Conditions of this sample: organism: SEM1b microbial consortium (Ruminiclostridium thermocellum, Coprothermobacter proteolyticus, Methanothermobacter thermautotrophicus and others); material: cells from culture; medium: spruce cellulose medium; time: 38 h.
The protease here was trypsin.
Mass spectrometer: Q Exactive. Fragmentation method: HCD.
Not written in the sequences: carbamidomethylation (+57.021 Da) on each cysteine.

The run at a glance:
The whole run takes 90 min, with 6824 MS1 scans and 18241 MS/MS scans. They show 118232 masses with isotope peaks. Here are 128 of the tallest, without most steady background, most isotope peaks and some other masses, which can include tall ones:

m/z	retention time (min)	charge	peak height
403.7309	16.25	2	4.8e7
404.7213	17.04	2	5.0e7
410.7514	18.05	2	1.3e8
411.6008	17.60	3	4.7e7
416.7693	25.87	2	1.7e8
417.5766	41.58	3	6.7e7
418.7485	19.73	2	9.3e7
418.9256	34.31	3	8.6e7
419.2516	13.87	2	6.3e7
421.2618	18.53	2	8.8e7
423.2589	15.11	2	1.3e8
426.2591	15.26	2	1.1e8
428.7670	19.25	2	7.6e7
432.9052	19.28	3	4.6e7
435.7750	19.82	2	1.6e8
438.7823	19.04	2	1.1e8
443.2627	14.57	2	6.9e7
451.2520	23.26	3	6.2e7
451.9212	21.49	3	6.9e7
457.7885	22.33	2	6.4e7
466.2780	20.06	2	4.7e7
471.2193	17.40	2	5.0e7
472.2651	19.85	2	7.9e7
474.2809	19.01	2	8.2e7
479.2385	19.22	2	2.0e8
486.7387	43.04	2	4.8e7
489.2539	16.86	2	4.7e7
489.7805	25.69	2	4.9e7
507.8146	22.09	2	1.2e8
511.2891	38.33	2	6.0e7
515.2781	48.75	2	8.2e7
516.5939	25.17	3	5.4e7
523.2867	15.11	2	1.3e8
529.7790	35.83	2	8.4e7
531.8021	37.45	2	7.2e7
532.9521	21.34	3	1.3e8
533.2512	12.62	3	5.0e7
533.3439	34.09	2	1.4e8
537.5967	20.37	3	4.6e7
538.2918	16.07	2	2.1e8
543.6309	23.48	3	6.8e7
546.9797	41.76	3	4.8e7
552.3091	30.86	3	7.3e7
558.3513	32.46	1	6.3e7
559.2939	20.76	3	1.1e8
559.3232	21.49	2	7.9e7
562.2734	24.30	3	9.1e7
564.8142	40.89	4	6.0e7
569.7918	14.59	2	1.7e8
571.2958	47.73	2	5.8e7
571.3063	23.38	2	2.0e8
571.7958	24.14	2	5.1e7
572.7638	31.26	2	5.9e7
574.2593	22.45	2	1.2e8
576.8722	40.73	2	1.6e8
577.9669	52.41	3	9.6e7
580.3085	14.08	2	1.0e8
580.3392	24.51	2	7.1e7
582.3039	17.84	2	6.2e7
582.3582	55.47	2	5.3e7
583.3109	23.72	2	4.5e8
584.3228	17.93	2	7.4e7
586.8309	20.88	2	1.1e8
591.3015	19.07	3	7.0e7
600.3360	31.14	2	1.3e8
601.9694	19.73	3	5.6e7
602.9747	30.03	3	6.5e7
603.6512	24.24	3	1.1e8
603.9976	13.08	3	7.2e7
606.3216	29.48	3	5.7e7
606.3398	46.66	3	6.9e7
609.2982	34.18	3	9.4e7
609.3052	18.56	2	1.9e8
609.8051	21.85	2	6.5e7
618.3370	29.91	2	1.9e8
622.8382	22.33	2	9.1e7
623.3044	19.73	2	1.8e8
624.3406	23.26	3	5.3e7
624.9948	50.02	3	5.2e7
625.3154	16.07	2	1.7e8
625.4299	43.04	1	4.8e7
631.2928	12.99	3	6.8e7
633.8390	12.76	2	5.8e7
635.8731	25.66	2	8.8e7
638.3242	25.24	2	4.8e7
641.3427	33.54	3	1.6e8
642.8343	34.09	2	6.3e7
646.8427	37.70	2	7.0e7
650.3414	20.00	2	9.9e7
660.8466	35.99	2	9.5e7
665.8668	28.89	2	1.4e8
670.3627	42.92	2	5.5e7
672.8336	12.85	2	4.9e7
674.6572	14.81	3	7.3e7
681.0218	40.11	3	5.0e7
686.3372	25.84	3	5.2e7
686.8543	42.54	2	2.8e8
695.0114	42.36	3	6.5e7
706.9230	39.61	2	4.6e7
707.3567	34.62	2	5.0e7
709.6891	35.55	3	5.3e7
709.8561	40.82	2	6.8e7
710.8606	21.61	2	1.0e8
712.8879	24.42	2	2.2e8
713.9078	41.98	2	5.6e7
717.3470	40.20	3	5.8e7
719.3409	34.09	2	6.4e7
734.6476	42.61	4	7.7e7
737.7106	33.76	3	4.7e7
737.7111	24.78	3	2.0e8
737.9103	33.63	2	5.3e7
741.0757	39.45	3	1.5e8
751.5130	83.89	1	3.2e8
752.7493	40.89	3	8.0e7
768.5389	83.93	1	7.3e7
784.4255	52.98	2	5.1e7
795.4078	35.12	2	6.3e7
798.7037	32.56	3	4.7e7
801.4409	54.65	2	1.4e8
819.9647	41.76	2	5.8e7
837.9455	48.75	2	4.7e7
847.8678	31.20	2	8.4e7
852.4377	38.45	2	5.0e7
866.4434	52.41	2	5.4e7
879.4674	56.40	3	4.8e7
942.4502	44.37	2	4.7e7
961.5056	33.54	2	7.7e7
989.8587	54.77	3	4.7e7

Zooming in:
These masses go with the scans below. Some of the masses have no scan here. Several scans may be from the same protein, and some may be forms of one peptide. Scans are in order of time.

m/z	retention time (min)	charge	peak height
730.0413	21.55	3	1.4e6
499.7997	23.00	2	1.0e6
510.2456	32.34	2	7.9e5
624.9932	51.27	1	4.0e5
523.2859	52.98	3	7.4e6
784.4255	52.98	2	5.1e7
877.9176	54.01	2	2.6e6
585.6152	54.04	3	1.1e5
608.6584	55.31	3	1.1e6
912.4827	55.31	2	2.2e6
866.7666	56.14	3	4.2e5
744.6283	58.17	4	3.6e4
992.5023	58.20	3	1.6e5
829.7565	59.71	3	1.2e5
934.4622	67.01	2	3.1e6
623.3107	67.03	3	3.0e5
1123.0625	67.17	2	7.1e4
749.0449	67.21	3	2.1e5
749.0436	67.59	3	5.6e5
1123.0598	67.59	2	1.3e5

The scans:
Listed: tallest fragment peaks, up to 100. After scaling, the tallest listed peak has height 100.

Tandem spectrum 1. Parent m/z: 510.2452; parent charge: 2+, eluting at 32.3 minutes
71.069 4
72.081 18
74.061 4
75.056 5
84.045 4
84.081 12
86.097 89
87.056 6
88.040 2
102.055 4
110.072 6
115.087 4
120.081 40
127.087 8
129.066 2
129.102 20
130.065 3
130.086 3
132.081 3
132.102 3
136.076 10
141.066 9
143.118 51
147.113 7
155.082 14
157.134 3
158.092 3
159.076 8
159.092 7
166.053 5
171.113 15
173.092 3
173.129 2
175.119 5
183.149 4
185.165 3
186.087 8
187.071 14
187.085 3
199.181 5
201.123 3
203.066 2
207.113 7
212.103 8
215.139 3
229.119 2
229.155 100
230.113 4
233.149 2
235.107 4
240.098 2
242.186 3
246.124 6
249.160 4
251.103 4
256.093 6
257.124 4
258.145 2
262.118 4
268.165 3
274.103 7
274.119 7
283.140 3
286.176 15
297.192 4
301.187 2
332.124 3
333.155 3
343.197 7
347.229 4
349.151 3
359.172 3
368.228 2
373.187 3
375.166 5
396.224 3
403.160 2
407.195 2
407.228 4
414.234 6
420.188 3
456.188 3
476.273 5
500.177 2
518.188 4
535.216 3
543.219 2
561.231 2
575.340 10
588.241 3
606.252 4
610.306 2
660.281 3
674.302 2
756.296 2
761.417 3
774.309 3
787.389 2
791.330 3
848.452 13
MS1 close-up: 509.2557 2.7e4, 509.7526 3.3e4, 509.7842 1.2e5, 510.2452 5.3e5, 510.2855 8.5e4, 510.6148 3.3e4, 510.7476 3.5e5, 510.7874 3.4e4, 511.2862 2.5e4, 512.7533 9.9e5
Possible identities: {"ADSFNAAGGPL": "99%"}
Protein: Pyruvate flavodoxin/ferredoxin oxidoreductase domain protein (Cthe_2392, A3DI15, Acetivibrio thermocellus)
Explained peaks:
- 86.097: imm. L/I
- 87.056: imm. N
- 88.040: imm. D
- 120.081: imm. F
- 127.087: int. GP-CO
- 129.066: int. AG
- 132.102: y1+
- 155.082: int. GP
- 158.092: int. NA-CO
- 159.076: a2+
- 186.087: int. NA
- 187.071: b2+
- 203.066: int. DS
- 207.113: int. SF-CO
- 212.103: int. GGP
- 229.155: y2+
- 235.107: int. SF
- 256.093: b3-H2O+
- 257.124: int. NAA
- 262.118: int. FN
- 268.165: y3-H2O+
- 274.103: b3+
- 283.140: int. AGGP
- 286.176: y3+
- 333.155: int. FNA
- 343.197: y4+
- 349.151: int. SFN
- 403.160: b4-H2O+
- 414.234: y5+
- 420.188: int. SFNA
- 518.188: b5-NH3+
- 535.216: b5+
- 588.241: b6-H2O+
- 606.252: b6+
- 774.309: b9-NH3+
- 791.330: b9+

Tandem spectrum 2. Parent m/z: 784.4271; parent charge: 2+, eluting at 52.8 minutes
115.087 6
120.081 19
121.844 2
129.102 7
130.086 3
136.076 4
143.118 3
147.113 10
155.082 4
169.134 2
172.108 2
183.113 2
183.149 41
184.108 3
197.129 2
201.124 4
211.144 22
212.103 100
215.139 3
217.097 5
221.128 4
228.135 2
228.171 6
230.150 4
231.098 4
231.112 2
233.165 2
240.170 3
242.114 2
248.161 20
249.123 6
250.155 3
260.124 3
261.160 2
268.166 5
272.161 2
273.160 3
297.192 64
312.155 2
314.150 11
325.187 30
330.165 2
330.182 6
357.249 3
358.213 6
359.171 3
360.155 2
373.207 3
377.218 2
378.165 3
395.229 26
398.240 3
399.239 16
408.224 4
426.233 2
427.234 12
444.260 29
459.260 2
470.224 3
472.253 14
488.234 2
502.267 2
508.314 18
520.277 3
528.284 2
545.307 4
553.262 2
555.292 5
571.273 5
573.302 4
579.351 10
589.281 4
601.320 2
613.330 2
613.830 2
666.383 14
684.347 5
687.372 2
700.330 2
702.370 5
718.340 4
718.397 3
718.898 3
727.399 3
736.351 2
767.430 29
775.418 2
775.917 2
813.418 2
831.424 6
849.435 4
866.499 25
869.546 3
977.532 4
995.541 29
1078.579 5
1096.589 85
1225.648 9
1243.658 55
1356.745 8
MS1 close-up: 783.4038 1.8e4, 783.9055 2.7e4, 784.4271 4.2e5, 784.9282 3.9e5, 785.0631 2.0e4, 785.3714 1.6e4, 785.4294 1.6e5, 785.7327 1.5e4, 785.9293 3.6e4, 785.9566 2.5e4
Possible identities: {"GGPLFTEVTSALFTK": "99%"}
Protein: Pyruvate flavodoxin/ferredoxin oxidoreductase domain protein (Cthe_2392, A3DI15, Acetivibrio thermocellus)
Explained peaks:
- 120.081: imm. F
- 129.102: y1-H2O+
- 130.086: y1-NH3+
- 147.113: y1+
- 155.082: int. GP
- 183.113: int. VT-H2O
- 183.149: int. PL-CO
- 184.108: a3+
- 201.124: int. VT
- 211.144: int. PL
- 212.103: b3+
- 221.128: int. FT-CO
- 230.150: y2-H2O+
- 231.098: int. TE
- 231.112: int. FT-H2O
- 233.165: int. LF-CO
- 242.114: int. TSA-H2O
- 248.161: y2+
- 249.123: int. FT
- 260.124: int. TSA
- 261.160: int. LF
- 268.166: int. GPL
- 272.161: int. SAL
- 297.192: a4+
- 312.155: int. TEV-H2O
- 325.187: b4+
- 330.165: int. TEV
- 358.213: int. PLF
- 360.155: int. FTE-H2O
- 373.207: int. TSAL
- 377.218: y3-H2O+
- 378.165: int. FTE
- 395.229: y3+
- 444.260: a5+
- 459.260: int. PLFT
- 472.253: b5+
- 508.314: y4+
- 545.307: a6+
- 555.292: b6-H2O+
- 573.302: b6+
- 579.351: y5+
- 613.330: y11-H2O++
- 613.830: y11-H2O++ isotope
- 666.383: y6+
- 687.372: int. PLFTEV
- 718.397: y13-H2O++
- 718.898: y13-H2O++ isotope
- 727.399: y13++
- 767.430: y7+
- 775.418: prec-H2O++
- 775.917: prec-H2O++ isotope
- 866.499: y8+
- 977.532: y9-H2O+
- 995.541: y9+
- 1078.579: y10-H2O+
- 1096.589: y10+
- 1225.648: y11-H2O+
- 1243.658: y11+
- 1356.745: y12+

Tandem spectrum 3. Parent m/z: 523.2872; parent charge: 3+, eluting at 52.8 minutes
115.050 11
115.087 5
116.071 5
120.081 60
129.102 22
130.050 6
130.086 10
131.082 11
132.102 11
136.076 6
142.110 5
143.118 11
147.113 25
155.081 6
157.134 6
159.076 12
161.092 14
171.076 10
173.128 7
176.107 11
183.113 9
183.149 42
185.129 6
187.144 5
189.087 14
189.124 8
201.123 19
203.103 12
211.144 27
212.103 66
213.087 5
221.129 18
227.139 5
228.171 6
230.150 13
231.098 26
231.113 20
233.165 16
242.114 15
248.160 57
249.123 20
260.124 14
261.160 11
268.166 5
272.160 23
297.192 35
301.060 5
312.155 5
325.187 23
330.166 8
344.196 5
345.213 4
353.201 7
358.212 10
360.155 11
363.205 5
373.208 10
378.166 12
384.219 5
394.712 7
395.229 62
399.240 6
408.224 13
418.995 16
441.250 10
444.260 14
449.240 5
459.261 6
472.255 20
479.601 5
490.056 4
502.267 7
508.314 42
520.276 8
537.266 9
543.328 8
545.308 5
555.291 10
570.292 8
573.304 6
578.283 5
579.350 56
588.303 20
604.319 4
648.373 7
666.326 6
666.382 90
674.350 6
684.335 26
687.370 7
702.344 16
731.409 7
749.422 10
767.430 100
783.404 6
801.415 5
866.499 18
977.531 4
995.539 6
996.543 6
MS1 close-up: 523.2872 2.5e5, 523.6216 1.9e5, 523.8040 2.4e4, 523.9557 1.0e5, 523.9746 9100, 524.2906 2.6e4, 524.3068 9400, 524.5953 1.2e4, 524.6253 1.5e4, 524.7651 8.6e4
The same neutral mass as scan 2, at another charge and at about the same time. Recurring here: scan 2's y2+, y3+, y4+, y5+, y6+, y7+, y8+ and y9+.
Possible identities: {"GGPLFTEVTSALFTK": "99%"}
Protein: Pyruvate flavodoxin/ferredoxin oxidoreductase domain protein (Cthe_2392, A3DI15, Acetivibrio thermocellus)
Explained peaks:
- 115.050: b2+
- 116.071: y2-NH3++
- 120.081: imm. F
- 129.102: y1-H2O+
- 130.086: y1-NH3+
- 131.082: int. SA-CO
- 147.113: y1+
- 155.081: int. GP
- 157.134: int. AL-CO
- 159.076: int. SA
- 161.092: int. TS-CO
- 171.076: int. TS-H2O
- 173.128: int. VT-CO
- 183.113: int. VT-H2O
- 183.149: int. PL-CO
- 185.129: int. AL
- 189.087: int. TS
- 201.123: int. VT
- 203.103: int. TE-CO
- 211.144: int. PL
- 212.103: b3+
- 213.087: int. TE-H2O
- 221.129: int. FT-CO
- 230.150: y2-H2O+
- 231.098: int. TE
- 231.113: int. FT-H2O
- 233.165: int. LF-CO
- 242.114: int. TSA-H2O
- 248.160: y2+
- 249.123: int. FT
- 260.124: int. TSA
- 261.160: int. LF
- 268.166: int. GPL
- 272.160: int. SAL
- 297.192: a4+
- 312.155: int. TEV-H2O
- 325.187: b4+
- 330.166: int. TEV
- 358.212: int. PLF
- 360.155: int. FTE-H2O
- 373.208: int. TSAL
- 378.166: int. FTE
- 384.219: y7++
- 395.229: y3+
- 444.260: a5+
- 459.261: int. PLFT
- 472.255: b5+
- 508.314: y4+
- 545.308: a6+
- 555.291: b6-H2O+
- 573.304: b6+
- 579.350: y5+
- 588.303: int. PLFTE
- 648.373: y6-H2O+
- 666.382: y6+
- 674.350: a7+
- 684.335: b7-H2O+
- 687.370: int. PLFTEV
- 702.344: b7+
- 749.422: y7-H2O+
- 767.430: y7+
- 783.404: b8-H2O+
- 801.415: b8+
- 866.499: y8+
- 977.531: y9-H2O+
- 995.539: y9+
- 996.543: y9+ isotope

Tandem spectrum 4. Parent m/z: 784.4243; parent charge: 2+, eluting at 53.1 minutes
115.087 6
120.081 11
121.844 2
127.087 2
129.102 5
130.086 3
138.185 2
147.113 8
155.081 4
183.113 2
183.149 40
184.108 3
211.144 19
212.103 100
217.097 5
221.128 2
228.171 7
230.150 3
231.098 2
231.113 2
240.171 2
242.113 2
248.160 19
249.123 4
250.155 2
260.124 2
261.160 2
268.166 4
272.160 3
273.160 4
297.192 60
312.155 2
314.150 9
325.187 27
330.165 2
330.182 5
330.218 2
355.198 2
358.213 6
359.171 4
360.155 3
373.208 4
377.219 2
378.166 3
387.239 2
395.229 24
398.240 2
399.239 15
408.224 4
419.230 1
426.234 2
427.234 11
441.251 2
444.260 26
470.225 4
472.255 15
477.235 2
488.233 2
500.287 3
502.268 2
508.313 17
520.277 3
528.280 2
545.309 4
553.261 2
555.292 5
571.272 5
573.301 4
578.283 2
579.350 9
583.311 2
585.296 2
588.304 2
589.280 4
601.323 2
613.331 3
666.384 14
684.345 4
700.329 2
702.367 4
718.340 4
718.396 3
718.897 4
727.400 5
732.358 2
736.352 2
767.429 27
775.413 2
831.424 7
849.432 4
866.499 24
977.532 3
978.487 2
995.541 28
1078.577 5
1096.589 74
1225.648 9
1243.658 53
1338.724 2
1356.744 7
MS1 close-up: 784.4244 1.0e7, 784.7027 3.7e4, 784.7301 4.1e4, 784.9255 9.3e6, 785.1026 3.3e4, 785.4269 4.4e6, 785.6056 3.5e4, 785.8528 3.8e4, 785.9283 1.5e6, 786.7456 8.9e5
The same precursor as scan 2 and at about the same time. Recurring here: that scan's y6+, y7+, y8+, y9+, y10+, y11+, y12+ and y13++.
Possible identities: {"GGPLFTEVTSALFTK": "99%"}
Protein: Pyruvate flavodoxin/ferredoxin oxidoreductase domain protein (Cthe_2392, A3DI15, Acetivibrio thermocellus)
Explained peaks:
- 120.081: imm. F
- 127.087: int. GP-CO
- 129.102: y1-H2O+
- 130.086: y1-NH3+
- 147.113: y1+
- 155.081: int. GP
- 183.149: int. PL-CO
- 184.108: a3+
- 211.144: int. PL
- 212.103: b3+
- 221.128: int. FT-CO
- 230.150: y2-H2O+
- 231.098: int. TE
- 231.113: int. FT-H2O
- 242.113: int. TSA-H2O
- 248.160: y2+
- 249.123: int. FT
- 260.124: int. TSA
- 261.160: int. LF
- 268.166: int. GPL
- 272.160: int. SAL
- 297.192: a4+
- 312.155: int. TEV-H2O
- 325.187: b4+
- 330.165: int. TEV
- 358.213: int. PLF
- 360.155: int. FTE-H2O
- 373.208: int. TSAL
- 377.219: y3-H2O+
- 378.166: int. FTE
- 395.229: y3+
- 419.230: int. SALF
- 444.260: a5+
- 472.255: b5+
- 477.235: int. FTEV
- 508.313: y4+
- 545.309: a6+
- 555.292: b6-H2O+
- 573.301: b6+
- 579.350: y5+
- 588.304: int. PLFTE
- 613.331: y11-H2O++
- 666.384: y6+
- 718.396: y13-H2O++
- 718.897: y13-H2O++ isotope
- 727.400: y13++
- 767.429: y7+
- 775.413: prec-H2O++
- 866.499: y8+
- 977.532: y9-H2O+
- 995.541: y9+
- 1078.577: y10-H2O+
- 1096.589: y10+
- 1225.648: y11-H2O+
- 1243.658: y11+
- 1338.724: y12-H2O+
- 1356.744: y12+

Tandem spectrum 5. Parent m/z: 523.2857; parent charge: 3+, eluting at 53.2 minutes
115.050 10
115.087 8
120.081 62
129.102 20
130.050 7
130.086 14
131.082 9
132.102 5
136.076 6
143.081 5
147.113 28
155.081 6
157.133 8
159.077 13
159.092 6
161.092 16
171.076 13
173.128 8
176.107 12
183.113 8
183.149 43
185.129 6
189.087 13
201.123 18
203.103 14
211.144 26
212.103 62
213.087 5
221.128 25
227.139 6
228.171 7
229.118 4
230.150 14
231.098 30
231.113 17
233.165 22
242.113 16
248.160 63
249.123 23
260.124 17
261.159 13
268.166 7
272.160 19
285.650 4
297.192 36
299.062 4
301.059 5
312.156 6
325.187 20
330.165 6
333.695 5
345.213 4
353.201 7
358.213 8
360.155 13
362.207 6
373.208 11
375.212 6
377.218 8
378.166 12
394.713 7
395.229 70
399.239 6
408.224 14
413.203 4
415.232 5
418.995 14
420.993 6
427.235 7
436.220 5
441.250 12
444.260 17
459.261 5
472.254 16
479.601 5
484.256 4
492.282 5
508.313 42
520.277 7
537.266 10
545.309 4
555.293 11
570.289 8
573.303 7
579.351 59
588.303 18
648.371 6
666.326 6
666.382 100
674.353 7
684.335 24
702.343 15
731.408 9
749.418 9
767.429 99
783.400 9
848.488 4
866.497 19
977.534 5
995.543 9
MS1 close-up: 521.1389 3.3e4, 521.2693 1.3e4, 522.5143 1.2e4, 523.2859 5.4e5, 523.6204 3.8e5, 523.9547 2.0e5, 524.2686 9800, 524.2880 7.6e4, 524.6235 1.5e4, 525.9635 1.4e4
Same neutral mass as scan 4, in a different charge state and at about the same time. The peaks in common include scan 4's y2+, y3+, y4+, y5+, y6+, y7+, y8+ and y9+.
Possible identities: {"GGPLFTEVTSALFTK": "99%"}
Protein: Pyruvate flavodoxin/ferredoxin oxidoreductase domain protein (Cthe_2392, A3DI15, Acetivibrio thermocellus)
Explained peaks:
- 115.050: b2+
- 120.081: imm. F
- 129.102: y1-H2O+
- 130.086: y1-NH3+
- 131.082: int. SA-CO
- 147.113: y1+
- 155.081: int. GP
- 157.133: int. AL-CO
- 159.077: int. SA
- 161.092: int. TS-CO
- 171.076: int. TS-H2O
- 173.128: int. VT-CO
- 183.113: int. VT-H2O
- 183.149: int. PL-CO
- 185.129: int. AL
- 189.087: int. TS
- 201.123: int. VT
- 203.103: int. TE-CO
- 211.144: int. PL
- 212.103: b3+
- 213.087: int. TE-H2O
- 221.128: int. FT-CO
- 229.118: int. EV
- 230.150: y2-H2O+
- 231.098: int. TE
- 231.113: int. FT-H2O
- 233.165: int. LF-CO
- 242.113: int. TSA-H2O
- 248.160: y2+
- 249.123: int. FT
- 260.124: int. TSA
- 261.159: int. LF
- 268.166: int. GPL
- 272.160: int. SAL
- 297.192: a4+
- 312.156: int. TEV-H2O
- 325.187: b4+
- 330.165: int. TEV
- 333.695: y6++
- 358.213: int. PLF
- 360.155: int. FTE-H2O
- 362.207: int. LFT
- 373.208: int. TSAL
- 375.212: y7-H2O++
- 377.218: y3-H2O+
- 378.166: int. FTE
- 395.229: y3+
- 415.232: int. GPLF
- 444.260: a5+
- 459.261: int. PLFT
- 472.254: b5+
- 508.313: y4+
- 545.309: a6+
- 555.293: b6-H2O+
- 573.303: b6+
- 579.351: y5+
- 588.303: int. PLFTE
- 648.371: y6-H2O+
- 666.382: y6+
- 674.353: a7+
- 684.335: b7-H2O+
- 702.343: b7+
- 749.418: y7-H2O+
- 767.429: y7+
- 783.400: b8-H2O+
- 848.488: y8-H2O+
- 866.497: y8+
- 977.534: y9-H2O+
- 995.543: y9+

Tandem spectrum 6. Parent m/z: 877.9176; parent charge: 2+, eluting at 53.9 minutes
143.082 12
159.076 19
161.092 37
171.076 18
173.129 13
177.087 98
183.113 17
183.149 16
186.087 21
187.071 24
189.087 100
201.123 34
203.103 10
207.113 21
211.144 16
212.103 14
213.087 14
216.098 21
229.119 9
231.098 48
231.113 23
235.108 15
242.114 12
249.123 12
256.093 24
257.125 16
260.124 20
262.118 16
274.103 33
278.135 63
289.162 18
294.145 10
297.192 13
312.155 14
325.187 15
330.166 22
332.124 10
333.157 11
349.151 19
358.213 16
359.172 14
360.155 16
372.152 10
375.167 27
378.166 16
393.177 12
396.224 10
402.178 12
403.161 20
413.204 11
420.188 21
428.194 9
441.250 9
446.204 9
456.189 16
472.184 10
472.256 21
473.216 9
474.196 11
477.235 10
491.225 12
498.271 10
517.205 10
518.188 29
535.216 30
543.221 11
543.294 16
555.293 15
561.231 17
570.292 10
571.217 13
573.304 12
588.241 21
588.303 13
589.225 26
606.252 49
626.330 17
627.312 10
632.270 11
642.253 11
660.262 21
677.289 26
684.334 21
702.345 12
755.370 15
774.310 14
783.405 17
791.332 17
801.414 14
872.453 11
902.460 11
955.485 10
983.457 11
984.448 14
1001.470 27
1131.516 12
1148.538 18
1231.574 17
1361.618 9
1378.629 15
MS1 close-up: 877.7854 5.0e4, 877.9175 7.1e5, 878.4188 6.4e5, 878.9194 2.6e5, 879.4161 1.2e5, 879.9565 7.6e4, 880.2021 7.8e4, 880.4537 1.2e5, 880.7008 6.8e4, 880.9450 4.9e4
Compared with scan 1, this peptide measures about 735.34 Da heavier. Shared peaks include that scan's b2+, b3+, b5+, b6+ and b9+.
Possible identities: {"ADSFNAAGGPLFTEVTSA": "99%"}
Protein: Pyruvate flavodoxin/ferredoxin oxidoreductase domain protein (Cthe_2392, A3DI15, Acetivibrio thermocellus)
Explained peaks:
- 159.076: a2+
- 177.087: y2+
- 186.087: int. AGG
- 187.071: b2+
- 212.103: int. GGP
- 256.093: b3-H2O+
- 257.125: int. NAA
- 260.124: y3-H2O+
- 274.103: b3+
- 278.135: y3+
- 312.155: int. TEV-H2O
- 325.187: int. GGPL
- 330.166: int. TEV
- 333.157: int. FNA
- 349.151: int. SFN
- 358.213: int. PLF
- 360.155: int. FTE-H2O
- 378.166: int. FTE
- 403.161: b4-H2O+
- 420.188: int. SFNA
- 477.235: int. FTEV
- 517.205: b5-H2O+
- 518.188: b5-NH3+
- 535.216: b5+
- 588.241: b6-H2O+
- 588.303: int. PLFTE
- 589.225: b6-NH3+
- 606.252: b6+
- 660.262: b7-NH3+
- 677.289: b7+
- 774.310: b9-NH3+
- 791.332: b9+
- 983.457: b11-H2O+
- 984.448: b11-NH3+
- 1001.470: b11+
- 1131.516: b12-NH3+
- 1148.538: b12+
- 1231.574: b13-H2O+
- 1378.629: b14+

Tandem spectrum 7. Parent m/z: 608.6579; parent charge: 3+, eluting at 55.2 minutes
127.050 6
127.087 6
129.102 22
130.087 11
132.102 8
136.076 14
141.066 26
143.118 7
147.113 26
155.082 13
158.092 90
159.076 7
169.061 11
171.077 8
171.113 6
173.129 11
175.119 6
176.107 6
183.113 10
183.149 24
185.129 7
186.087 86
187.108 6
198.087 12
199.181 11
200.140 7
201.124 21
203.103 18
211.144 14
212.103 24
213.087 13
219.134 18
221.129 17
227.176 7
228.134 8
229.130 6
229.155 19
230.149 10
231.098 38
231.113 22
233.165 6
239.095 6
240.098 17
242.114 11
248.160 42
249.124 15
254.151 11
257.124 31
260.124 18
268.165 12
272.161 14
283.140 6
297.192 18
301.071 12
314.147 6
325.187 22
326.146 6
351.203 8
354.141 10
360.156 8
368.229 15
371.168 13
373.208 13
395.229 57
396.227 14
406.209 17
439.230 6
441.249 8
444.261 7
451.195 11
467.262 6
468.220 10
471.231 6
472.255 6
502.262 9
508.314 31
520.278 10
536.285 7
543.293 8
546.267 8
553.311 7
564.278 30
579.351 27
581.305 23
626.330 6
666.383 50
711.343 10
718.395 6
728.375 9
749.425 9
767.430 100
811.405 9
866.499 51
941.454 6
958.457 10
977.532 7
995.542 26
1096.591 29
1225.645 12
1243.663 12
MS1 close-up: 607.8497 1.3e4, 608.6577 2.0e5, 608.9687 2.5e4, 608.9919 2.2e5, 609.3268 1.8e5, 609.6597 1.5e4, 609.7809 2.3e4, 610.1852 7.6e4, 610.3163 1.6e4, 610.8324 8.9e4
Against scan 3, this peptide measures about 256.11 Da heavier. The peaks in common include scan 3's y2+, y3+, y4+, y5+, y6+, y7+, y8+ and y9+. Shifted by that mass: scan 3's b2+ to 371.168 (b5+ here), b3+ to 468.220 (b6+ here), b4+ to 581.305 (b7+ here), b5+ to 728.375 (b8+ here), b7+ to 958.457 (b10+ here).
Possible identities: {"NAAGGPLFTEVTSALFTK": "99%"}
Protein: Pyruvate flavodoxin/ferredoxin oxidoreductase domain protein (Cthe_2392, A3DI15, Acetivibrio thermocellus)
Explained peaks:
- 127.087: int. GP-CO
- 129.102: y1-H2O+
- 130.087: y1-NH3+
- 141.066: int. SA-H2O
- 147.113: y1+
- 155.082: int. GP
- 158.092: a2+
- 159.076: int. SA
- 169.061: b2-NH3+
- 173.129: int. VT-CO
- 183.113: int. VT-H2O
- 183.149: int. PL-CO
- 185.129: int. AL
- 186.087: b2+
- 201.124: int. VT
- 203.103: int. TE-CO
- 211.144: int. PL
- 212.103: int. GGP
- 213.087: int. TE-H2O
- 221.129: int. FT-CO
- 229.130: a3+
- 230.149: y2-H2O+
- 231.098: int. TE
- 231.113: int. FT-H2O
- 240.098: b3-NH3+
- 242.114: int. TSA-H2O
- 248.160: y2+
- 249.124: int. FT
- 254.151: int. SAL-H2O
- 257.124: b3+
- 260.124: int. TSA
- 268.165: int. GPL
- 272.161: int. SAL
- 283.140: int. AGGP
- 314.147: b4+
- 325.187: int. GGPL
- 354.141: b5-NH3+
- 371.168: b5+
- 373.208: int. TSAL
- 395.229: y3+
- 451.195: b6-NH3+
- 468.220: b6+
- 508.314: y4+
- 553.311: a7+
- 564.278: b7-NH3+
- 579.351: y5+
- 581.305: b7+
- 666.383: y6+
- 711.343: b8-NH3+
- 718.395: y13-H2O++
- 728.375: b8+
- 749.425: y7-H2O+
- 767.430: y7+
- 811.405: b9-H2O+
- 866.499: y8+
- 958.457: b10+
- 977.532: y9-H2O+
- 995.542: y9+
- 1096.591: y10+
- 1225.645: y11-H2O+
- 1243.663: y11+

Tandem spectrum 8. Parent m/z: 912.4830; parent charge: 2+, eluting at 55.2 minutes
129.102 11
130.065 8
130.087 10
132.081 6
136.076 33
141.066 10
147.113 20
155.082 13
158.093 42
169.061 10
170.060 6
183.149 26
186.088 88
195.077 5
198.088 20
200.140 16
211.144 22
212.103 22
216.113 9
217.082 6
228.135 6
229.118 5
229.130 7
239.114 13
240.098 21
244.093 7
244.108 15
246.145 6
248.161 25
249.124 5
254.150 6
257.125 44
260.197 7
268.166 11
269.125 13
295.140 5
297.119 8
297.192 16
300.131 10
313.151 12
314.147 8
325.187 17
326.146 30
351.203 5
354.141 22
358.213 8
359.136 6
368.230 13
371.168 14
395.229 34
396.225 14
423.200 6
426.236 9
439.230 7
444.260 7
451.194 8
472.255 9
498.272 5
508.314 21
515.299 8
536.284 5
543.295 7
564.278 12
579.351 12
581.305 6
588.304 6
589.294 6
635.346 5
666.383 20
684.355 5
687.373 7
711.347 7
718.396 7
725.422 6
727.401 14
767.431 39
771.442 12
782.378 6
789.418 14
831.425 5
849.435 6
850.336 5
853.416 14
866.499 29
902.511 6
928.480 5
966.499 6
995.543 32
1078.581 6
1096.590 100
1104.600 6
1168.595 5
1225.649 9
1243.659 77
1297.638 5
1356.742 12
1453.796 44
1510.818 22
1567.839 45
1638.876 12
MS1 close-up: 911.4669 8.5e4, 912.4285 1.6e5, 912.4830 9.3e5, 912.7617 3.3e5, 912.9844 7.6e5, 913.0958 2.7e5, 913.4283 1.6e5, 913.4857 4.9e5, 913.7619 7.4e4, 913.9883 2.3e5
The same neutral mass as scan 7, at another charge and at about the same time. The peaks in common include scan 7's y4+, y5+, y6+, y7+, y8+, y9+, y10+ and y11+.
Possible identities: {"NAAGGPLFTEVTSALFTK": "99%"}
Protein: Pyruvate flavodoxin/ferredoxin oxidoreductase domain protein (Cthe_2392, A3DI15, Acetivibrio thermocellus)
Explained peaks:
- 129.102: y1-H2O+
- 130.087: y1-NH3+
- 147.113: y1+
- 155.082: int. GP
- 158.093: a2+
- 169.061: b2-NH3+
- 183.149: int. PL-CO
- 186.088: b2+
- 211.144: int. PL
- 212.103: int. GGP
- 229.118: int. EV
- 229.130: a3+
- 239.114: b3-H2O+
- 240.098: b3-NH3+
- 248.161: y2+
- 249.124: int. FT
- 257.125: b3+
- 268.166: int. GPL
- 297.119: b4-NH3+
- 314.147: b4+
- 325.187: int. GGPL
- 354.141: b5-NH3+
- 358.213: int. PLF
- 371.168: b5+
- 395.229: y3+
- 451.194: b6-NH3+
- 498.272: y9++
- 508.314: y4+
- 564.278: b7-NH3+
- 579.351: y5+
- 581.305: b7+
- 588.304: int. PLFTE
- 666.383: y6+
- 687.373: int. PLFTEV
- 711.347: b8-NH3+
- 718.396: y13-H2O++
- 727.401: y13++
- 767.431: y7+
- 866.499: y8+
- 995.543: y9+
- 1078.581: y10-H2O+
- 1096.590: y10+
- 1225.649: y11-H2O+
- 1243.659: y11+
- 1356.742: y12+
- 1453.796: y13+
- 1510.818: y14+
- 1567.839: y15+
- 1638.876: y16+

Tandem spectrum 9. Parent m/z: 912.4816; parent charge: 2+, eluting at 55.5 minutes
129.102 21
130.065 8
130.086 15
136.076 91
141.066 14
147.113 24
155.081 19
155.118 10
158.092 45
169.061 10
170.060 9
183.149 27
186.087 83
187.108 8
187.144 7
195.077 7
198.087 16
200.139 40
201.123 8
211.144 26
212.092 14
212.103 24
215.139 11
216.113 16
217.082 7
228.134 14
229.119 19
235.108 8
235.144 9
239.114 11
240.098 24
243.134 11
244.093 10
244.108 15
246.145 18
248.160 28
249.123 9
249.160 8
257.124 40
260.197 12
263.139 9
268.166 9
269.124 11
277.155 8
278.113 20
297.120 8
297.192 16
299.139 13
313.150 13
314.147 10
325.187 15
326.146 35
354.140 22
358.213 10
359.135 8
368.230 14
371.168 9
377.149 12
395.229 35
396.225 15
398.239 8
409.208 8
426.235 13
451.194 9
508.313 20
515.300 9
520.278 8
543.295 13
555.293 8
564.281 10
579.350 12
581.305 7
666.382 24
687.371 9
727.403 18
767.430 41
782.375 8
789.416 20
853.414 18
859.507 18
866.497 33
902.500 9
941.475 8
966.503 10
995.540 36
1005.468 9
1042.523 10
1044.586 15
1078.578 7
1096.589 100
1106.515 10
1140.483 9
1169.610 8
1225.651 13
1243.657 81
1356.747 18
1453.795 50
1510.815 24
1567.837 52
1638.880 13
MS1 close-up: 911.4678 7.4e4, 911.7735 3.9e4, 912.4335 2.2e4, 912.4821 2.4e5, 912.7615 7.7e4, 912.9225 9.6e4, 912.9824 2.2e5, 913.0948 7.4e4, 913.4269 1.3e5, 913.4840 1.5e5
The same precursor as scan 8 and at about the same time. The peaks in common include scan 8's y10+, y11+, y12+, y13+, y13++, y14+, y15+ and y16+.
Possible identities: {"NAAGGPLFTEVTSALFTK": "99%"}
Protein: Pyruvate flavodoxin/ferredoxin oxidoreductase domain protein (Cthe_2392, A3DI15, Acetivibrio thermocellus)
Explained peaks:
- 129.102: y1-H2O+
- 130.086: y1-NH3+
- 147.113: y1+
- 155.081: int. GP
- 158.092: a2+
- 169.061: b2-NH3+
- 183.149: int. PL-CO
- 186.087: b2+
- 201.123: int. VT
- 211.144: int. PL
- 212.103: int. GGP
- 229.119: int. EV
- 239.114: b3-H2O+
- 240.098: b3-NH3+
- 248.160: y2+
- 249.123: int. FT
- 257.124: b3+
- 268.166: int. GPL
- 297.120: b4-NH3+
- 314.147: b4+
- 325.187: int. GGPL
- 354.140: b5-NH3+
- 358.213: int. PLF
- 371.168: b5+
- 395.229: y3+
- 451.194: b6-NH3+
- 508.313: y4+
- 564.281: b7-NH3+
- 579.350: y5+
- 581.305: b7+
- 666.382: y6+
- 687.371: int. PLFTEV
- 727.403: y13++
- 767.430: y7+
- 866.497: y8+
- 995.540: y9+
- 1078.578: y10-H2O+
- 1096.589: y10+
- 1225.651: y11-H2O+
- 1243.657: y11+
- 1356.747: y12+
- 1453.795: y13+
- 1510.815: y14+
- 1567.837: y15+
- 1638.880: y16+

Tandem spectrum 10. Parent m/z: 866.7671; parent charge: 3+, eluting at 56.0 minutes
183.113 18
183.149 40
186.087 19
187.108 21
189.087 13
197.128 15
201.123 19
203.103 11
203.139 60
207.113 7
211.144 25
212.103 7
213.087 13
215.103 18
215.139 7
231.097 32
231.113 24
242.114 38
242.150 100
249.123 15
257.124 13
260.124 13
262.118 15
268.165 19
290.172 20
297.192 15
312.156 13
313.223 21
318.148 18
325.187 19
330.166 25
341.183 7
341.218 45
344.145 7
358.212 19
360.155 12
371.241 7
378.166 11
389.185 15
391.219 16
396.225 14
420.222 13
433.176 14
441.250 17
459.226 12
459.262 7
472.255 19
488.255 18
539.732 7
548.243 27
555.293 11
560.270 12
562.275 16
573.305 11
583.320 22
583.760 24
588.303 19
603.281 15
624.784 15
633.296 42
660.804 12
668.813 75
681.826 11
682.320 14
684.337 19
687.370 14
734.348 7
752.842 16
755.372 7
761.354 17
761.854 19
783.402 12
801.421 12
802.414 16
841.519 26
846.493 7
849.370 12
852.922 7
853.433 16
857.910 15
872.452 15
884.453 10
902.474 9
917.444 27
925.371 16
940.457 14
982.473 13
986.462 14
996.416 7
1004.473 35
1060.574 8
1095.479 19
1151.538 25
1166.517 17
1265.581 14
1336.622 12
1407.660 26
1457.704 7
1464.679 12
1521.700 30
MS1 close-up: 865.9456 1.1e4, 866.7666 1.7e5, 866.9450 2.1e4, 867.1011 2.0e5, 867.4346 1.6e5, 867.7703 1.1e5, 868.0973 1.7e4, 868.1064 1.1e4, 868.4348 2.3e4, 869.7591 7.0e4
Possible identities: {"AVAVM(ox)DKADSFNAAGGPLFTEVTSAL": "99%"}
Protein: Pyruvate flavodoxin/ferredoxin oxidoreductase domain protein (Cthe_2392, A3DI15, Acetivibrio thermocellus)
Explained peaks:
- 186.087: int. AGG
- 203.139: y2+
- 212.103: int. GGP
- 242.114: int. TSA-H2O
- 242.150: b3+
- 257.124: int. NAA
- 260.124: int. TSA
- 268.165: int. GPL
- 290.172: y3+
- 312.156: int. TEV-H2O
- 313.223: a4+
- 318.148: int. AVM(ox)
- 325.187: int. GGPL
- 330.166: int. TEV
- 341.218: b4+
- 358.212: int. PLF
- 360.155: int. FTE-H2O
- 378.166: int. FTE
- 391.219: y4+
- 433.176: int. AVM(ox)D
- 459.226: b9++
- 459.262: int. PLFT
- 488.255: b5+
- 588.303: int. PLFTE
- 603.281: b6+
- 624.784: b12-NH3++
- 633.296: b12++
- 668.813: b13++
- 687.370: int. PLFTEV
- 752.842: b16-NH3++
- 761.354: b16++
- 761.854: b16++ isotope
- 802.414: b8+
- 857.910: b18-NH3++
- 917.444: b9+
- 986.462: b10-H2O+
- 1004.473: b10+
- 1151.538: b11+
- 1265.581: b12+
- 1336.622: b13+
- 1407.660: b14+
- 1457.704: b16-CH4SO+
- 1464.679: b15+
- 1521.700: b16+

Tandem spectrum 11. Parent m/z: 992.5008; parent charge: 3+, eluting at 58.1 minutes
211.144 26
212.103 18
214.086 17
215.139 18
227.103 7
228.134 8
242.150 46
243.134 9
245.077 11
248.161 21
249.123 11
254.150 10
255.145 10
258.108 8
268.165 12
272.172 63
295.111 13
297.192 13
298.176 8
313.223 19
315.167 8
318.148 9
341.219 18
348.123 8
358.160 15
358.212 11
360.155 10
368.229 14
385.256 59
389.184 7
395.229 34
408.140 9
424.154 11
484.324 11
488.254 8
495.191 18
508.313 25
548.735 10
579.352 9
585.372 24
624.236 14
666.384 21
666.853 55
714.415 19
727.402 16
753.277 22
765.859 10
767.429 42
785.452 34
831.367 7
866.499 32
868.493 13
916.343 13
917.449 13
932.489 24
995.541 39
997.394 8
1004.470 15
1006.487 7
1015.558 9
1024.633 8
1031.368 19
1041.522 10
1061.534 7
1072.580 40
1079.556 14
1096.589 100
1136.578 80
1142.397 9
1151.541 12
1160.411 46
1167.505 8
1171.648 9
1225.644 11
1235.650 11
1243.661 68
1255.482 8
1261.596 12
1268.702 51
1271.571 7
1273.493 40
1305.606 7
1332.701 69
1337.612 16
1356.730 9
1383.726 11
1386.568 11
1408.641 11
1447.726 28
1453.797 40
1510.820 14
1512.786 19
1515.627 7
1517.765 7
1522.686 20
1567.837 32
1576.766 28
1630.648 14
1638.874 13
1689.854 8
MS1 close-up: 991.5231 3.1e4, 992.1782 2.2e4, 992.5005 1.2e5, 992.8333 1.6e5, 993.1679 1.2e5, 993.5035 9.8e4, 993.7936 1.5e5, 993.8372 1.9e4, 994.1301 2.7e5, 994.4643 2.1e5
Compared with scan 10, the neutral mass is about 377.20 Da heavier. Recurring here: that scan's b3+, b4+, b5+, b9+, b10+ and b11+.
Possible identities: {"AVAVM(ox)DKADSFN(deam)AAGGPLFTEVTSALFTK": "95%"}
Protein: Pyruvate flavodoxin/ferredoxin oxidoreductase domain protein (Cthe_2392, A3DI15, Acetivibrio thermocellus)
Explained peaks:
- 212.103: int. GGP
- 242.150: b3+
- 248.161: y2+
- 258.108: int. N(deam)AA
- 268.165: int. GPL
- 313.223: a4+
- 315.167: int. DKA
- 318.148: int. AVM(ox)
- 341.219: b4+
- 358.212: int. PLF
- 395.229: y3+
- 488.254: b5+
- 508.313: y4+
- 579.352: y5+
- 666.384: y6+
- 727.402: y13++
- 767.429: y7+
- 866.499: y8+
- 917.449: b9+
- 995.541: y9+
- 1004.470: b10+
- 1079.556: y10-NH3+
- 1096.589: y10+
- 1151.541: b11+
- 1225.644: y11-H2O+
- 1243.661: y11+
- 1337.612: b13+
- 1356.730: y12+
- 1408.641: b14+
- 1453.797: y13+
- 1510.820: y14+
- 1522.686: b16+
- 1567.837: y15+
- 1638.874: y16+

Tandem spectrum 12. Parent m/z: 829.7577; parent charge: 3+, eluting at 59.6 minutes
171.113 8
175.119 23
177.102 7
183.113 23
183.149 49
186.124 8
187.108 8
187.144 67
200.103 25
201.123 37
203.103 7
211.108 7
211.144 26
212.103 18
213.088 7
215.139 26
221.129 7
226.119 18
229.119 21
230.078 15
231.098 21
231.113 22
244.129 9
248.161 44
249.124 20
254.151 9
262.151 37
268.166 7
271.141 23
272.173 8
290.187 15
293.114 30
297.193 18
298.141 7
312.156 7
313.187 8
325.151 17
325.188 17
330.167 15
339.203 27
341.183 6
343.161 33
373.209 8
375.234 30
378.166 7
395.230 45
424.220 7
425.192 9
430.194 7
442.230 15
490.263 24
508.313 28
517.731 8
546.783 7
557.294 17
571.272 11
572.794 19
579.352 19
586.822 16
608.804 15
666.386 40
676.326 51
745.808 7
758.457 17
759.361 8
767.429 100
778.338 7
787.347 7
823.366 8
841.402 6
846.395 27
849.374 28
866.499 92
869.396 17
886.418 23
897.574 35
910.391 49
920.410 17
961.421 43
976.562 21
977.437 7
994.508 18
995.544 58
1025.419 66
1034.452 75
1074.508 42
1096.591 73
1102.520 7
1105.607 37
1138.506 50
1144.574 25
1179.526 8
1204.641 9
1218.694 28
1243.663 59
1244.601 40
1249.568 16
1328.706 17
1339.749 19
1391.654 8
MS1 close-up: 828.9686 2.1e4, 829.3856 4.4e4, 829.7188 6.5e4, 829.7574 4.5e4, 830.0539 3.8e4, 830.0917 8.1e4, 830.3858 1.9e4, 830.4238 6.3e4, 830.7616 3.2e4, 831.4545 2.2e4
Against scan 7, this peptide measures about 663.30 Da heavier. The peaks in common include scan 7's y4+, y5+, y6+, y7+, y8+, y9+, y10+ and y11+. Shifted by that mass: scan 7's b2+ to 849.374 (b8+ here), b3+ to 920.410 (b9+ here), b4+ to 977.437 (b10+ here), b5+ to 1034.452 (b11+ here), b7+ to 1244.601 (b13+ here).
Possible identities: {"DKADSFNAAGGPLFTEVTSALFTK": "99%"}
Protein: Pyruvate flavodoxin/ferredoxin oxidoreductase domain protein (Cthe_2392, A3DI15, Acetivibrio thermocellus)
Explained peaks:
- 200.103: int. AAG
- 212.103: int. GGP
- 226.119: b2-H2O+
- 244.129: b2+
- 248.161: y2+
- 268.166: int. GPL
- 298.141: b3-NH3+
- 312.156: int. TEV-H2O
- 325.188: int. GGPL
- 330.167: int. TEV
- 373.209: int. TSAL
- 378.166: int. FTE
- 395.230: y3+
- 425.192: b8++
- 430.194: b4+
- 508.313: y4+
- 517.731: b11++
- 579.352: y5+
- 666.386: y6+
- 767.429: y7+
- 778.338: b7+
- 849.374: b8+
- 866.499: y8+
- 920.410: b9+
- 977.437: b10+
- 995.544: y9+
- 1034.452: b11+
- 1096.591: y10+
- 1243.663: y11+
- 1244.601: b13+
- 1391.654: b14+

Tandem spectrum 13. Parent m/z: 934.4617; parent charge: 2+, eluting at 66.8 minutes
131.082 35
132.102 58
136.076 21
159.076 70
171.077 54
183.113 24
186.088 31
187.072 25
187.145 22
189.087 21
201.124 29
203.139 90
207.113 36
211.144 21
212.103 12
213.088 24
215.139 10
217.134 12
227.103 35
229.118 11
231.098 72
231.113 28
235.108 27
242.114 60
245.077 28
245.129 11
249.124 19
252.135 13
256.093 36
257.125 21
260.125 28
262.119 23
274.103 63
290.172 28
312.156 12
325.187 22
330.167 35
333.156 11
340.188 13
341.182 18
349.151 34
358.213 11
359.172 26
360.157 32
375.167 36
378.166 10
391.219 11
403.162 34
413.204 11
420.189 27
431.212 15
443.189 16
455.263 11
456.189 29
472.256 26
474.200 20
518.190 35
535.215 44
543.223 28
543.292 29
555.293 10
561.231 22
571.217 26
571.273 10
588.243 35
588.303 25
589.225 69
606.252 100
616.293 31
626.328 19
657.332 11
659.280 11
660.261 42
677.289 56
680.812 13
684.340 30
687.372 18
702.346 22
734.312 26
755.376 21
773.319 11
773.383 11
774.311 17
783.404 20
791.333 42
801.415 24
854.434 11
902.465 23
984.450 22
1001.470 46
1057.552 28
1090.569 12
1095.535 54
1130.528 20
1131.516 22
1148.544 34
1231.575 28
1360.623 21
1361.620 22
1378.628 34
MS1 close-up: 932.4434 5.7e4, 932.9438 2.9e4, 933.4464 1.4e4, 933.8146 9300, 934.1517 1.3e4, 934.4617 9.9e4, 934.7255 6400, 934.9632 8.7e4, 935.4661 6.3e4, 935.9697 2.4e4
Relative to scan 6, this peptide measures about 113.09 Da heavier. Shared peaks include scan 6's b3+, b5+, b6+, b7+, b9+, b11+, b12+ and b14+. Moved by the same mass: scan 6's y2+ to 290.172 (y3+ here), y3+ to 391.219 (y4+ here).
Possible identities: {"ADSFNAAGGPLFTEVTSAL": "99%"}
Protein: Pyruvate flavodoxin/ferredoxin oxidoreductase domain protein (Cthe_2392, A3DI15, Acetivibrio thermocellus)
Explained peaks:
- 132.102: y1+
- 159.076: a2+
- 171.077: int. TS-H2O
- 183.113: int. VT-H2O
- 186.088: int. NA
- 187.072: b2+
- 189.087: int. TS
- 201.124: int. VT
- 203.139: y2+
- 207.113: int. SF-CO
- 211.144: int. PL
- 212.103: int. GGP
- 213.088: int. TE-H2O
- 229.118: int. EV
- 231.098: int. TE
- 231.113: int. FT-H2O
- 235.108: int. SF
- 242.114: int. TSA-H2O
- 249.124: int. FT
- 256.093: b3-H2O+
- 257.125: int. NAA
- 260.125: int. TSA
- 262.119: int. FN
- 274.103: b3+
- 290.172: y3+
- 312.156: int. TEV-H2O
- 325.187: int. GGPL
- 330.167: int. TEV
- 333.156: int. FNA
- 349.151: int. SFN
- 358.213: int. PLF
- 360.157: int. FTE-H2O
- 378.166: int. FTE
- 391.219: y4+
- 403.162: b4-H2O+
- 420.189: int. SFNA
- 431.212: int. TEVT
- 518.190: b5-NH3+
- 535.215: b5+
- 588.243: b6-H2O+
- 588.303: int. PLFTE
- 589.225: b6-NH3+
- 606.252: b6+
- 659.280: b7-H2O+
- 660.261: b7-NH3+
- 677.289: b7+
- 687.372: int. PLFTEV
- 734.312: b8+
- 773.319: b9-H2O+
- 774.311: b9-NH3+
- 791.333: b9+
- 984.450: b11-NH3+
- 1001.470: b11+
- 1130.528: b12-H2O+
- 1131.516: b12-NH3+
- 1148.544: b12+
- 1231.575: b13-H2O+
- 1360.623: b14-H2O+
- 1361.620: b14-H2O+ isotope
- 1378.628: b14+

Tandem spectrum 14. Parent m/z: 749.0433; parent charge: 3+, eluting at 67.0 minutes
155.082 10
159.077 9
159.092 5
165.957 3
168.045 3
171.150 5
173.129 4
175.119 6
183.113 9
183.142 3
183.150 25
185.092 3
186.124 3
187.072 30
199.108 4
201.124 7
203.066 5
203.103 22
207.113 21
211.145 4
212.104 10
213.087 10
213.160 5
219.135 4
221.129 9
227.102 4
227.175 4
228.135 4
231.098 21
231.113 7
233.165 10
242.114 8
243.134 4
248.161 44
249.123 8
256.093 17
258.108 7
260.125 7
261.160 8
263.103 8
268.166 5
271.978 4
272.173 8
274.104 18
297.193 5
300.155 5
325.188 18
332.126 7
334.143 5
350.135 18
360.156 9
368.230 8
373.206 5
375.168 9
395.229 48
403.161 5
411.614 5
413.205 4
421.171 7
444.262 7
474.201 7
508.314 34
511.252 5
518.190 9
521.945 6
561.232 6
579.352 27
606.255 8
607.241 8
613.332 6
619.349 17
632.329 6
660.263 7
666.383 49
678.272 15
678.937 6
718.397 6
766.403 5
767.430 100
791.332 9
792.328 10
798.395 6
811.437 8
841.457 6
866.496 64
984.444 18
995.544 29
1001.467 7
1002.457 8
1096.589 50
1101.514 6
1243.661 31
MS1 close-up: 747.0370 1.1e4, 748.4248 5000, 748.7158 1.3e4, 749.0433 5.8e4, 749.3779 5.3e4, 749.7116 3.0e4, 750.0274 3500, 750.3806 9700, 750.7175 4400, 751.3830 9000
Compared with scan 12, this peptide measures about 242.14 Da lighter. The peaks in common include that scan's y4+, y5+, y6+, y7+, y8+, y9+, y10+ and y11+. Shifted by that mass: that scan's b8+ to 607.241 (b6+ here), b9+ to 678.272 (b7+ here), b13+ to 1002.457 (b11+ here).
Possible identities: {"ADSFN(deam)AAGGPLFTEVTSALFTK": "90%"}
Protein: Pyruvate flavodoxin/ferredoxin oxidoreductase domain protein (Cthe_2392, A3DI15, Acetivibrio thermocellus)
Explained peaks:
- 155.082: int. GP
- 159.077: a2+
- 173.129: int. VT-CO
- 183.113: int. VT-H2O
- 183.150: int. PL-CO
- 187.072: b2+
- 201.124: int. VT
- 203.066: int. DS
- 203.103: int. TE-CO
- 211.145: int. PL
- 212.104: int. GGP
- 213.087: int. TE-H2O
- 221.129: int. FT-CO
- 231.098: int. TE
- 231.113: int. FT-H2O
- 233.165: int. LF-CO
- 242.114: int. TSA-H2O
- 248.161: y2+
- 249.123: int. FT
- 256.093: b3-H2O+
- 258.108: int. N(deam)AA
- 260.125: int. TSA
- 261.160: int. LF
- 263.103: int. FN(deam)
- 268.166: int. GPL
- 274.104: b3+
- 325.188: int. GGPL
- 332.126: int. DSF-H2O
- 334.143: int. FN(deam)A
- 350.135: int. DSF
- 373.206: int. TSAL
- 395.229: y3+
- 403.161: b4-H2O+
- 421.171: b4+
- 508.314: y4+
- 518.190: b5-H2O+
- 579.352: y5+
- 607.241: b6+
- 613.332: y11-H2O++
- 660.263: b7-H2O+
- 666.383: y6+
- 678.272: b7+
- 718.397: y13-H2O++
- 767.430: y7+
- 811.437: y16-NH3++
- 866.496: y8+
- 984.444: b11-H2O+
- 995.544: y9+
- 1002.457: b11+
- 1096.589: y10+
- 1243.661: y11+

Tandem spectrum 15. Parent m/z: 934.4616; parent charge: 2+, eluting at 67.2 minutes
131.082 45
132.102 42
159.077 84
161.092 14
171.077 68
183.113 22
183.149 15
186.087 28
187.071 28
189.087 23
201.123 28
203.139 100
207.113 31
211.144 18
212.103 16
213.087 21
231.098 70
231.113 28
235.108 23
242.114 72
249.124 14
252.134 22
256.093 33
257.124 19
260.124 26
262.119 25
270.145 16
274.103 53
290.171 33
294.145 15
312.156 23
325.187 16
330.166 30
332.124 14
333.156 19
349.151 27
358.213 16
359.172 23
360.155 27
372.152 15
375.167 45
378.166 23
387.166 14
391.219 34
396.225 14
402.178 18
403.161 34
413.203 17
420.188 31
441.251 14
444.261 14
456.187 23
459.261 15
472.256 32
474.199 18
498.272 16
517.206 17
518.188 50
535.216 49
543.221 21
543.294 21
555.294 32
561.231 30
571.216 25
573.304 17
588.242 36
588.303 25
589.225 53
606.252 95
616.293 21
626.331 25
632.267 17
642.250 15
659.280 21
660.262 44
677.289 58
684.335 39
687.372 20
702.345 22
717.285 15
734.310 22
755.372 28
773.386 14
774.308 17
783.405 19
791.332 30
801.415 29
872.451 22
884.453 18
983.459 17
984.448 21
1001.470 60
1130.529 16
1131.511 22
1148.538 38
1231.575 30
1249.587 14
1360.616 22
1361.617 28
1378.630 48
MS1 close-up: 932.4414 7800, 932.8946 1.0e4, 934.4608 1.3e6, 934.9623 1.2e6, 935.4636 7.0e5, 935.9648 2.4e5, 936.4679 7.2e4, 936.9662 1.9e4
The same precursor as scan 13 and at about the same time. Shared peaks include that scan's b9+, b11+, b12+, b14+, y1+, y2+, y3+ and y4+.
Possible identities: {"ADSFNAAGGPLFTEVTSAL": "99%"}
Protein: Pyruvate flavodoxin/ferredoxin oxidoreductase domain protein (Cthe_2392, A3DI15, Acetivibrio thermocellus)
Explained peaks:
- 132.102: y1+
- 159.077: a2+
- 161.092: int. TS-CO
- 171.077: int. TS-H2O
- 183.113: int. VT-H2O
- 183.149: int. PL-CO
- 186.087: int. NA
- 187.071: b2+
- 189.087: int. TS
- 201.123: int. VT
- 203.139: y2+
- 207.113: int. SF-CO
- 211.144: int. PL
- 212.103: int. GGP
- 213.087: int. TE-H2O
- 231.098: int. TE
- 231.113: int. FT-H2O
- 235.108: int. SF
- 242.114: int. TSA-H2O
- 249.124: int. FT
- 256.093: b3-H2O+
- 257.124: int. NAA
- 260.124: int. TSA
- 262.119: int. FN
- 274.103: b3+
- 290.171: y3+
- 312.156: int. TEV-H2O
- 325.187: int. GGPL
- 330.166: int. TEV
- 333.156: int. FNA
- 349.151: int. SFN
- 358.213: int. PLF
- 360.155: int. FTE-H2O
- 378.166: int. FTE
- 391.219: y4+
- 403.161: b4-H2O+
- 420.188: int. SFNA
- 459.261: int. PLFT
- 517.206: b5-H2O+
- 518.188: b5-NH3+
- 535.216: b5+
- 588.242: b6-H2O+
- 588.303: int. PLFTE
- 589.225: b6-NH3+
- 606.252: b6+
- 659.280: b7-H2O+
- 660.262: b7-NH3+
- 677.289: b7+
- 687.372: int. PLFTEV
- 717.285: b8-NH3+
- 734.310: b8+
- 774.308: b9-NH3+
- 791.332: b9+
- 983.459: b11-H2O+
- 984.448: b11-NH3+
- 1001.470: b11+
- 1130.529: b12-H2O+
- 1131.511: b12-NH3+
- 1148.538: b12+
- 1231.575: b13-H2O+
- 1249.587: b13+
- 1360.616: b14-H2O+
- 1361.617: b14-H2O+ isotope
- 1378.630: b14+

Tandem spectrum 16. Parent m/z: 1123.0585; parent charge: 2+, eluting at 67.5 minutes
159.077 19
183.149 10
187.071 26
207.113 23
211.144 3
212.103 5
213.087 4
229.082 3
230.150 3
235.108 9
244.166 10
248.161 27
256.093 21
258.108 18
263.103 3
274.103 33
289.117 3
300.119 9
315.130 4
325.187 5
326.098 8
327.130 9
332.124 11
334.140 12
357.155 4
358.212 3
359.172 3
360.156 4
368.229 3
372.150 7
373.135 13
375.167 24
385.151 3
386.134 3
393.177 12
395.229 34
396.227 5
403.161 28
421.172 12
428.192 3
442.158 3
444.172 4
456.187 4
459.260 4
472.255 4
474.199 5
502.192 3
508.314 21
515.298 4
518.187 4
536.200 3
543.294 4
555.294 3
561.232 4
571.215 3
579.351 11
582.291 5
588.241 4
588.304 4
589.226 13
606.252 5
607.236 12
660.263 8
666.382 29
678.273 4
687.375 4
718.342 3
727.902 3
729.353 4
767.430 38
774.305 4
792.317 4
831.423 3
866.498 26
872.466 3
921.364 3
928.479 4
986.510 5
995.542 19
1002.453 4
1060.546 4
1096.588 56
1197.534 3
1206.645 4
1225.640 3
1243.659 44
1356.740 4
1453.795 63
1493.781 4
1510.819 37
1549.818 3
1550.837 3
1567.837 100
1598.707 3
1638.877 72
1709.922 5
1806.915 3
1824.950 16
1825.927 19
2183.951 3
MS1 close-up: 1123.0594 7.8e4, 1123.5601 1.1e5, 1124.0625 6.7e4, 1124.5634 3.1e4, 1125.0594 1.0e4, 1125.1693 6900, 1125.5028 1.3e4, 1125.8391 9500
The same neutral mass as scan 14, in a different charge state and at about the same time. Recurring here: scan 14's y4+, y5+, y6+, y7+, y8+, y9+, y10+ and y11+.
Possible identities: {"ADSFN(deam)AAGGPLFTEVTSALFTK": "99%"}
Protein: Pyruvate flavodoxin/ferredoxin oxidoreductase domain protein (Cthe_2392, A3DI15, Acetivibrio thermocellus)
Explained peaks:
- 159.077: a2+
- 183.149: int. PL-CO
- 187.071: b2+
- 207.113: int. SF-CO
- 211.144: int. PL
- 212.103: int. GGP
- 230.150: y2-H2O+
- 235.108: int. SF
- 248.161: y2+
- 256.093: b3-H2O+
- 258.108: int. N(deam)AA
- 263.103: int. FN(deam)
- 274.103: b3+
- 315.130: int. N(deam)AAG
- 325.187: int. GGPL
- 334.140: int. FN(deam)A
- 358.212: int. PLF
- 393.177: a4+
- 395.229: y3+
- 403.161: b4-H2O+
- 421.172: b4+
- 459.260: int. PLFT
- 508.314: y4+
- 518.187: b5-H2O+
- 536.200: b5+
- 579.351: y5+
- 588.304: int. PLFTE
- 589.226: b6-H2O+
- 607.236: b6+
- 660.263: b7-H2O+
- 666.382: y6+
- 678.273: b7+
- 687.375: int. PLFTEV
- 767.430: y7+
- 774.305: b9-H2O+
- 792.317: b9+
- 866.498: y8+
- 986.510: y19++
- 995.542: y9+
- 1002.453: b11+
- 1096.588: y10+
- 1225.640: y11-H2O+
- 1243.659: y11+
- 1356.740: y12+
- 1453.795: y13+
- 1493.781: y14-NH3+
- 1510.819: y14+
- 1549.818: y15-H2O+
- 1567.837: y15+
- 1638.877: y16+
- 1709.922: y17+
- 1806.915: y18-H2O+
- 1824.950: y18+

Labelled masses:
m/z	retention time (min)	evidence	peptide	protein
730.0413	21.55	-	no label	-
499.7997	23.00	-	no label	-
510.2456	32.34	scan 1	ADSFNAAGGPL	Pyruvate flavodoxin/ferredoxin oxidoreductase domain protein (A3DI15)
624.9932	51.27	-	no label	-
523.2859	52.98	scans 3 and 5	GGPLFTEVTSALFTK	Pyruvate flavodoxin/ferredoxin oxidoreductase domain protein (A3DI15)
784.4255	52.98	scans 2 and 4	GGPLFTEVTSALFTK	Pyruvate flavodoxin/ferredoxin oxidoreductase domain protein (A3DI15)
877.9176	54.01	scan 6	ADSFNAAGGPLFTEVTSA	Pyruvate flavodoxin/ferredoxin oxidoreductase domain protein (A3DI15)
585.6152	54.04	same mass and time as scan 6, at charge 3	ADSFNAAGGPLFTEVTSA	Pyruvate flavodoxin/ferredoxin oxidoreductase domain protein (A3DI15)
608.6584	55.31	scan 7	NAAGGPLFTEVTSALFTK	Pyruvate flavodoxin/ferredoxin oxidoreductase domain protein (A3DI15)
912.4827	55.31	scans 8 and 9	NAAGGPLFTEVTSALFTK	Pyruvate flavodoxin/ferredoxin oxidoreductase domain protein (A3DI15)
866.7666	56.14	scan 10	AVAVM(ox)DKADSFNAAGGPLFTEVTSAL	Pyruvate flavodoxin/ferredoxin oxidoreductase domain protein (A3DI15)
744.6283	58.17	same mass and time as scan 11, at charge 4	AVAVM(ox)DKADSFN(deam)AAGGPLFTEVTSALFTK	Pyruvate flavodoxin/ferredoxin oxidoreductase domain protein (A3DI15)
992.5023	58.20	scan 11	AVAVM(ox)DKADSFN(deam)AAGGPLFTEVTSALFTK	Pyruvate flavodoxin/ferredoxin oxidoreductase domain protein (A3DI15)
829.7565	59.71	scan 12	DKADSFNAAGGPLFTEVTSALFTK	Pyruvate flavodoxin/ferredoxin oxidoreductase domain protein (A3DI15)
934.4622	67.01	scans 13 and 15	ADSFNAAGGPLFTEVTSAL	Pyruvate flavodoxin/ferredoxin oxidoreductase domain protein (A3DI15)
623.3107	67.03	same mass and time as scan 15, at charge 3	ADSFNAAGGPLFTEVTSAL	Pyruvate flavodoxin/ferredoxin oxidoreductase domain protein (A3DI15)
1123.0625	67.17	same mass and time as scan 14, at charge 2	ADSFN(deam)AAGGPLFTEVTSALFTK	Pyruvate flavodoxin/ferredoxin oxidoreductase domain protein (A3DI15)
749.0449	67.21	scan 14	ADSFN(deam)AAGGPLFTEVTSALFTK	Pyruvate flavodoxin/ferredoxin oxidoreductase domain protein (A3DI15)
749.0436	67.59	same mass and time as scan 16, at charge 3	ADSFN(deam)AAGGPLFTEVTSALFTK	Pyruvate flavodoxin/ferredoxin oxidoreductase domain protein (A3DI15)
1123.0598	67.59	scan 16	ADSFN(deam)AAGGPLFTEVTSALFTK	Pyruvate flavodoxin/ferredoxin oxidoreductase domain protein (A3DI15)

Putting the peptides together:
- Scans 1, 2, 3, 4, 5, 6, 7, 8, 9, 10, 11, 12, 13, 14, 15 and 16: 9 peptides of Pyruvate flavodoxin/ferredoxin oxidoreductase domain protein (Cthe_2392, A3DI15, Acetivibrio thermocellus). These scans cover residues 315-343 of its 394 residues.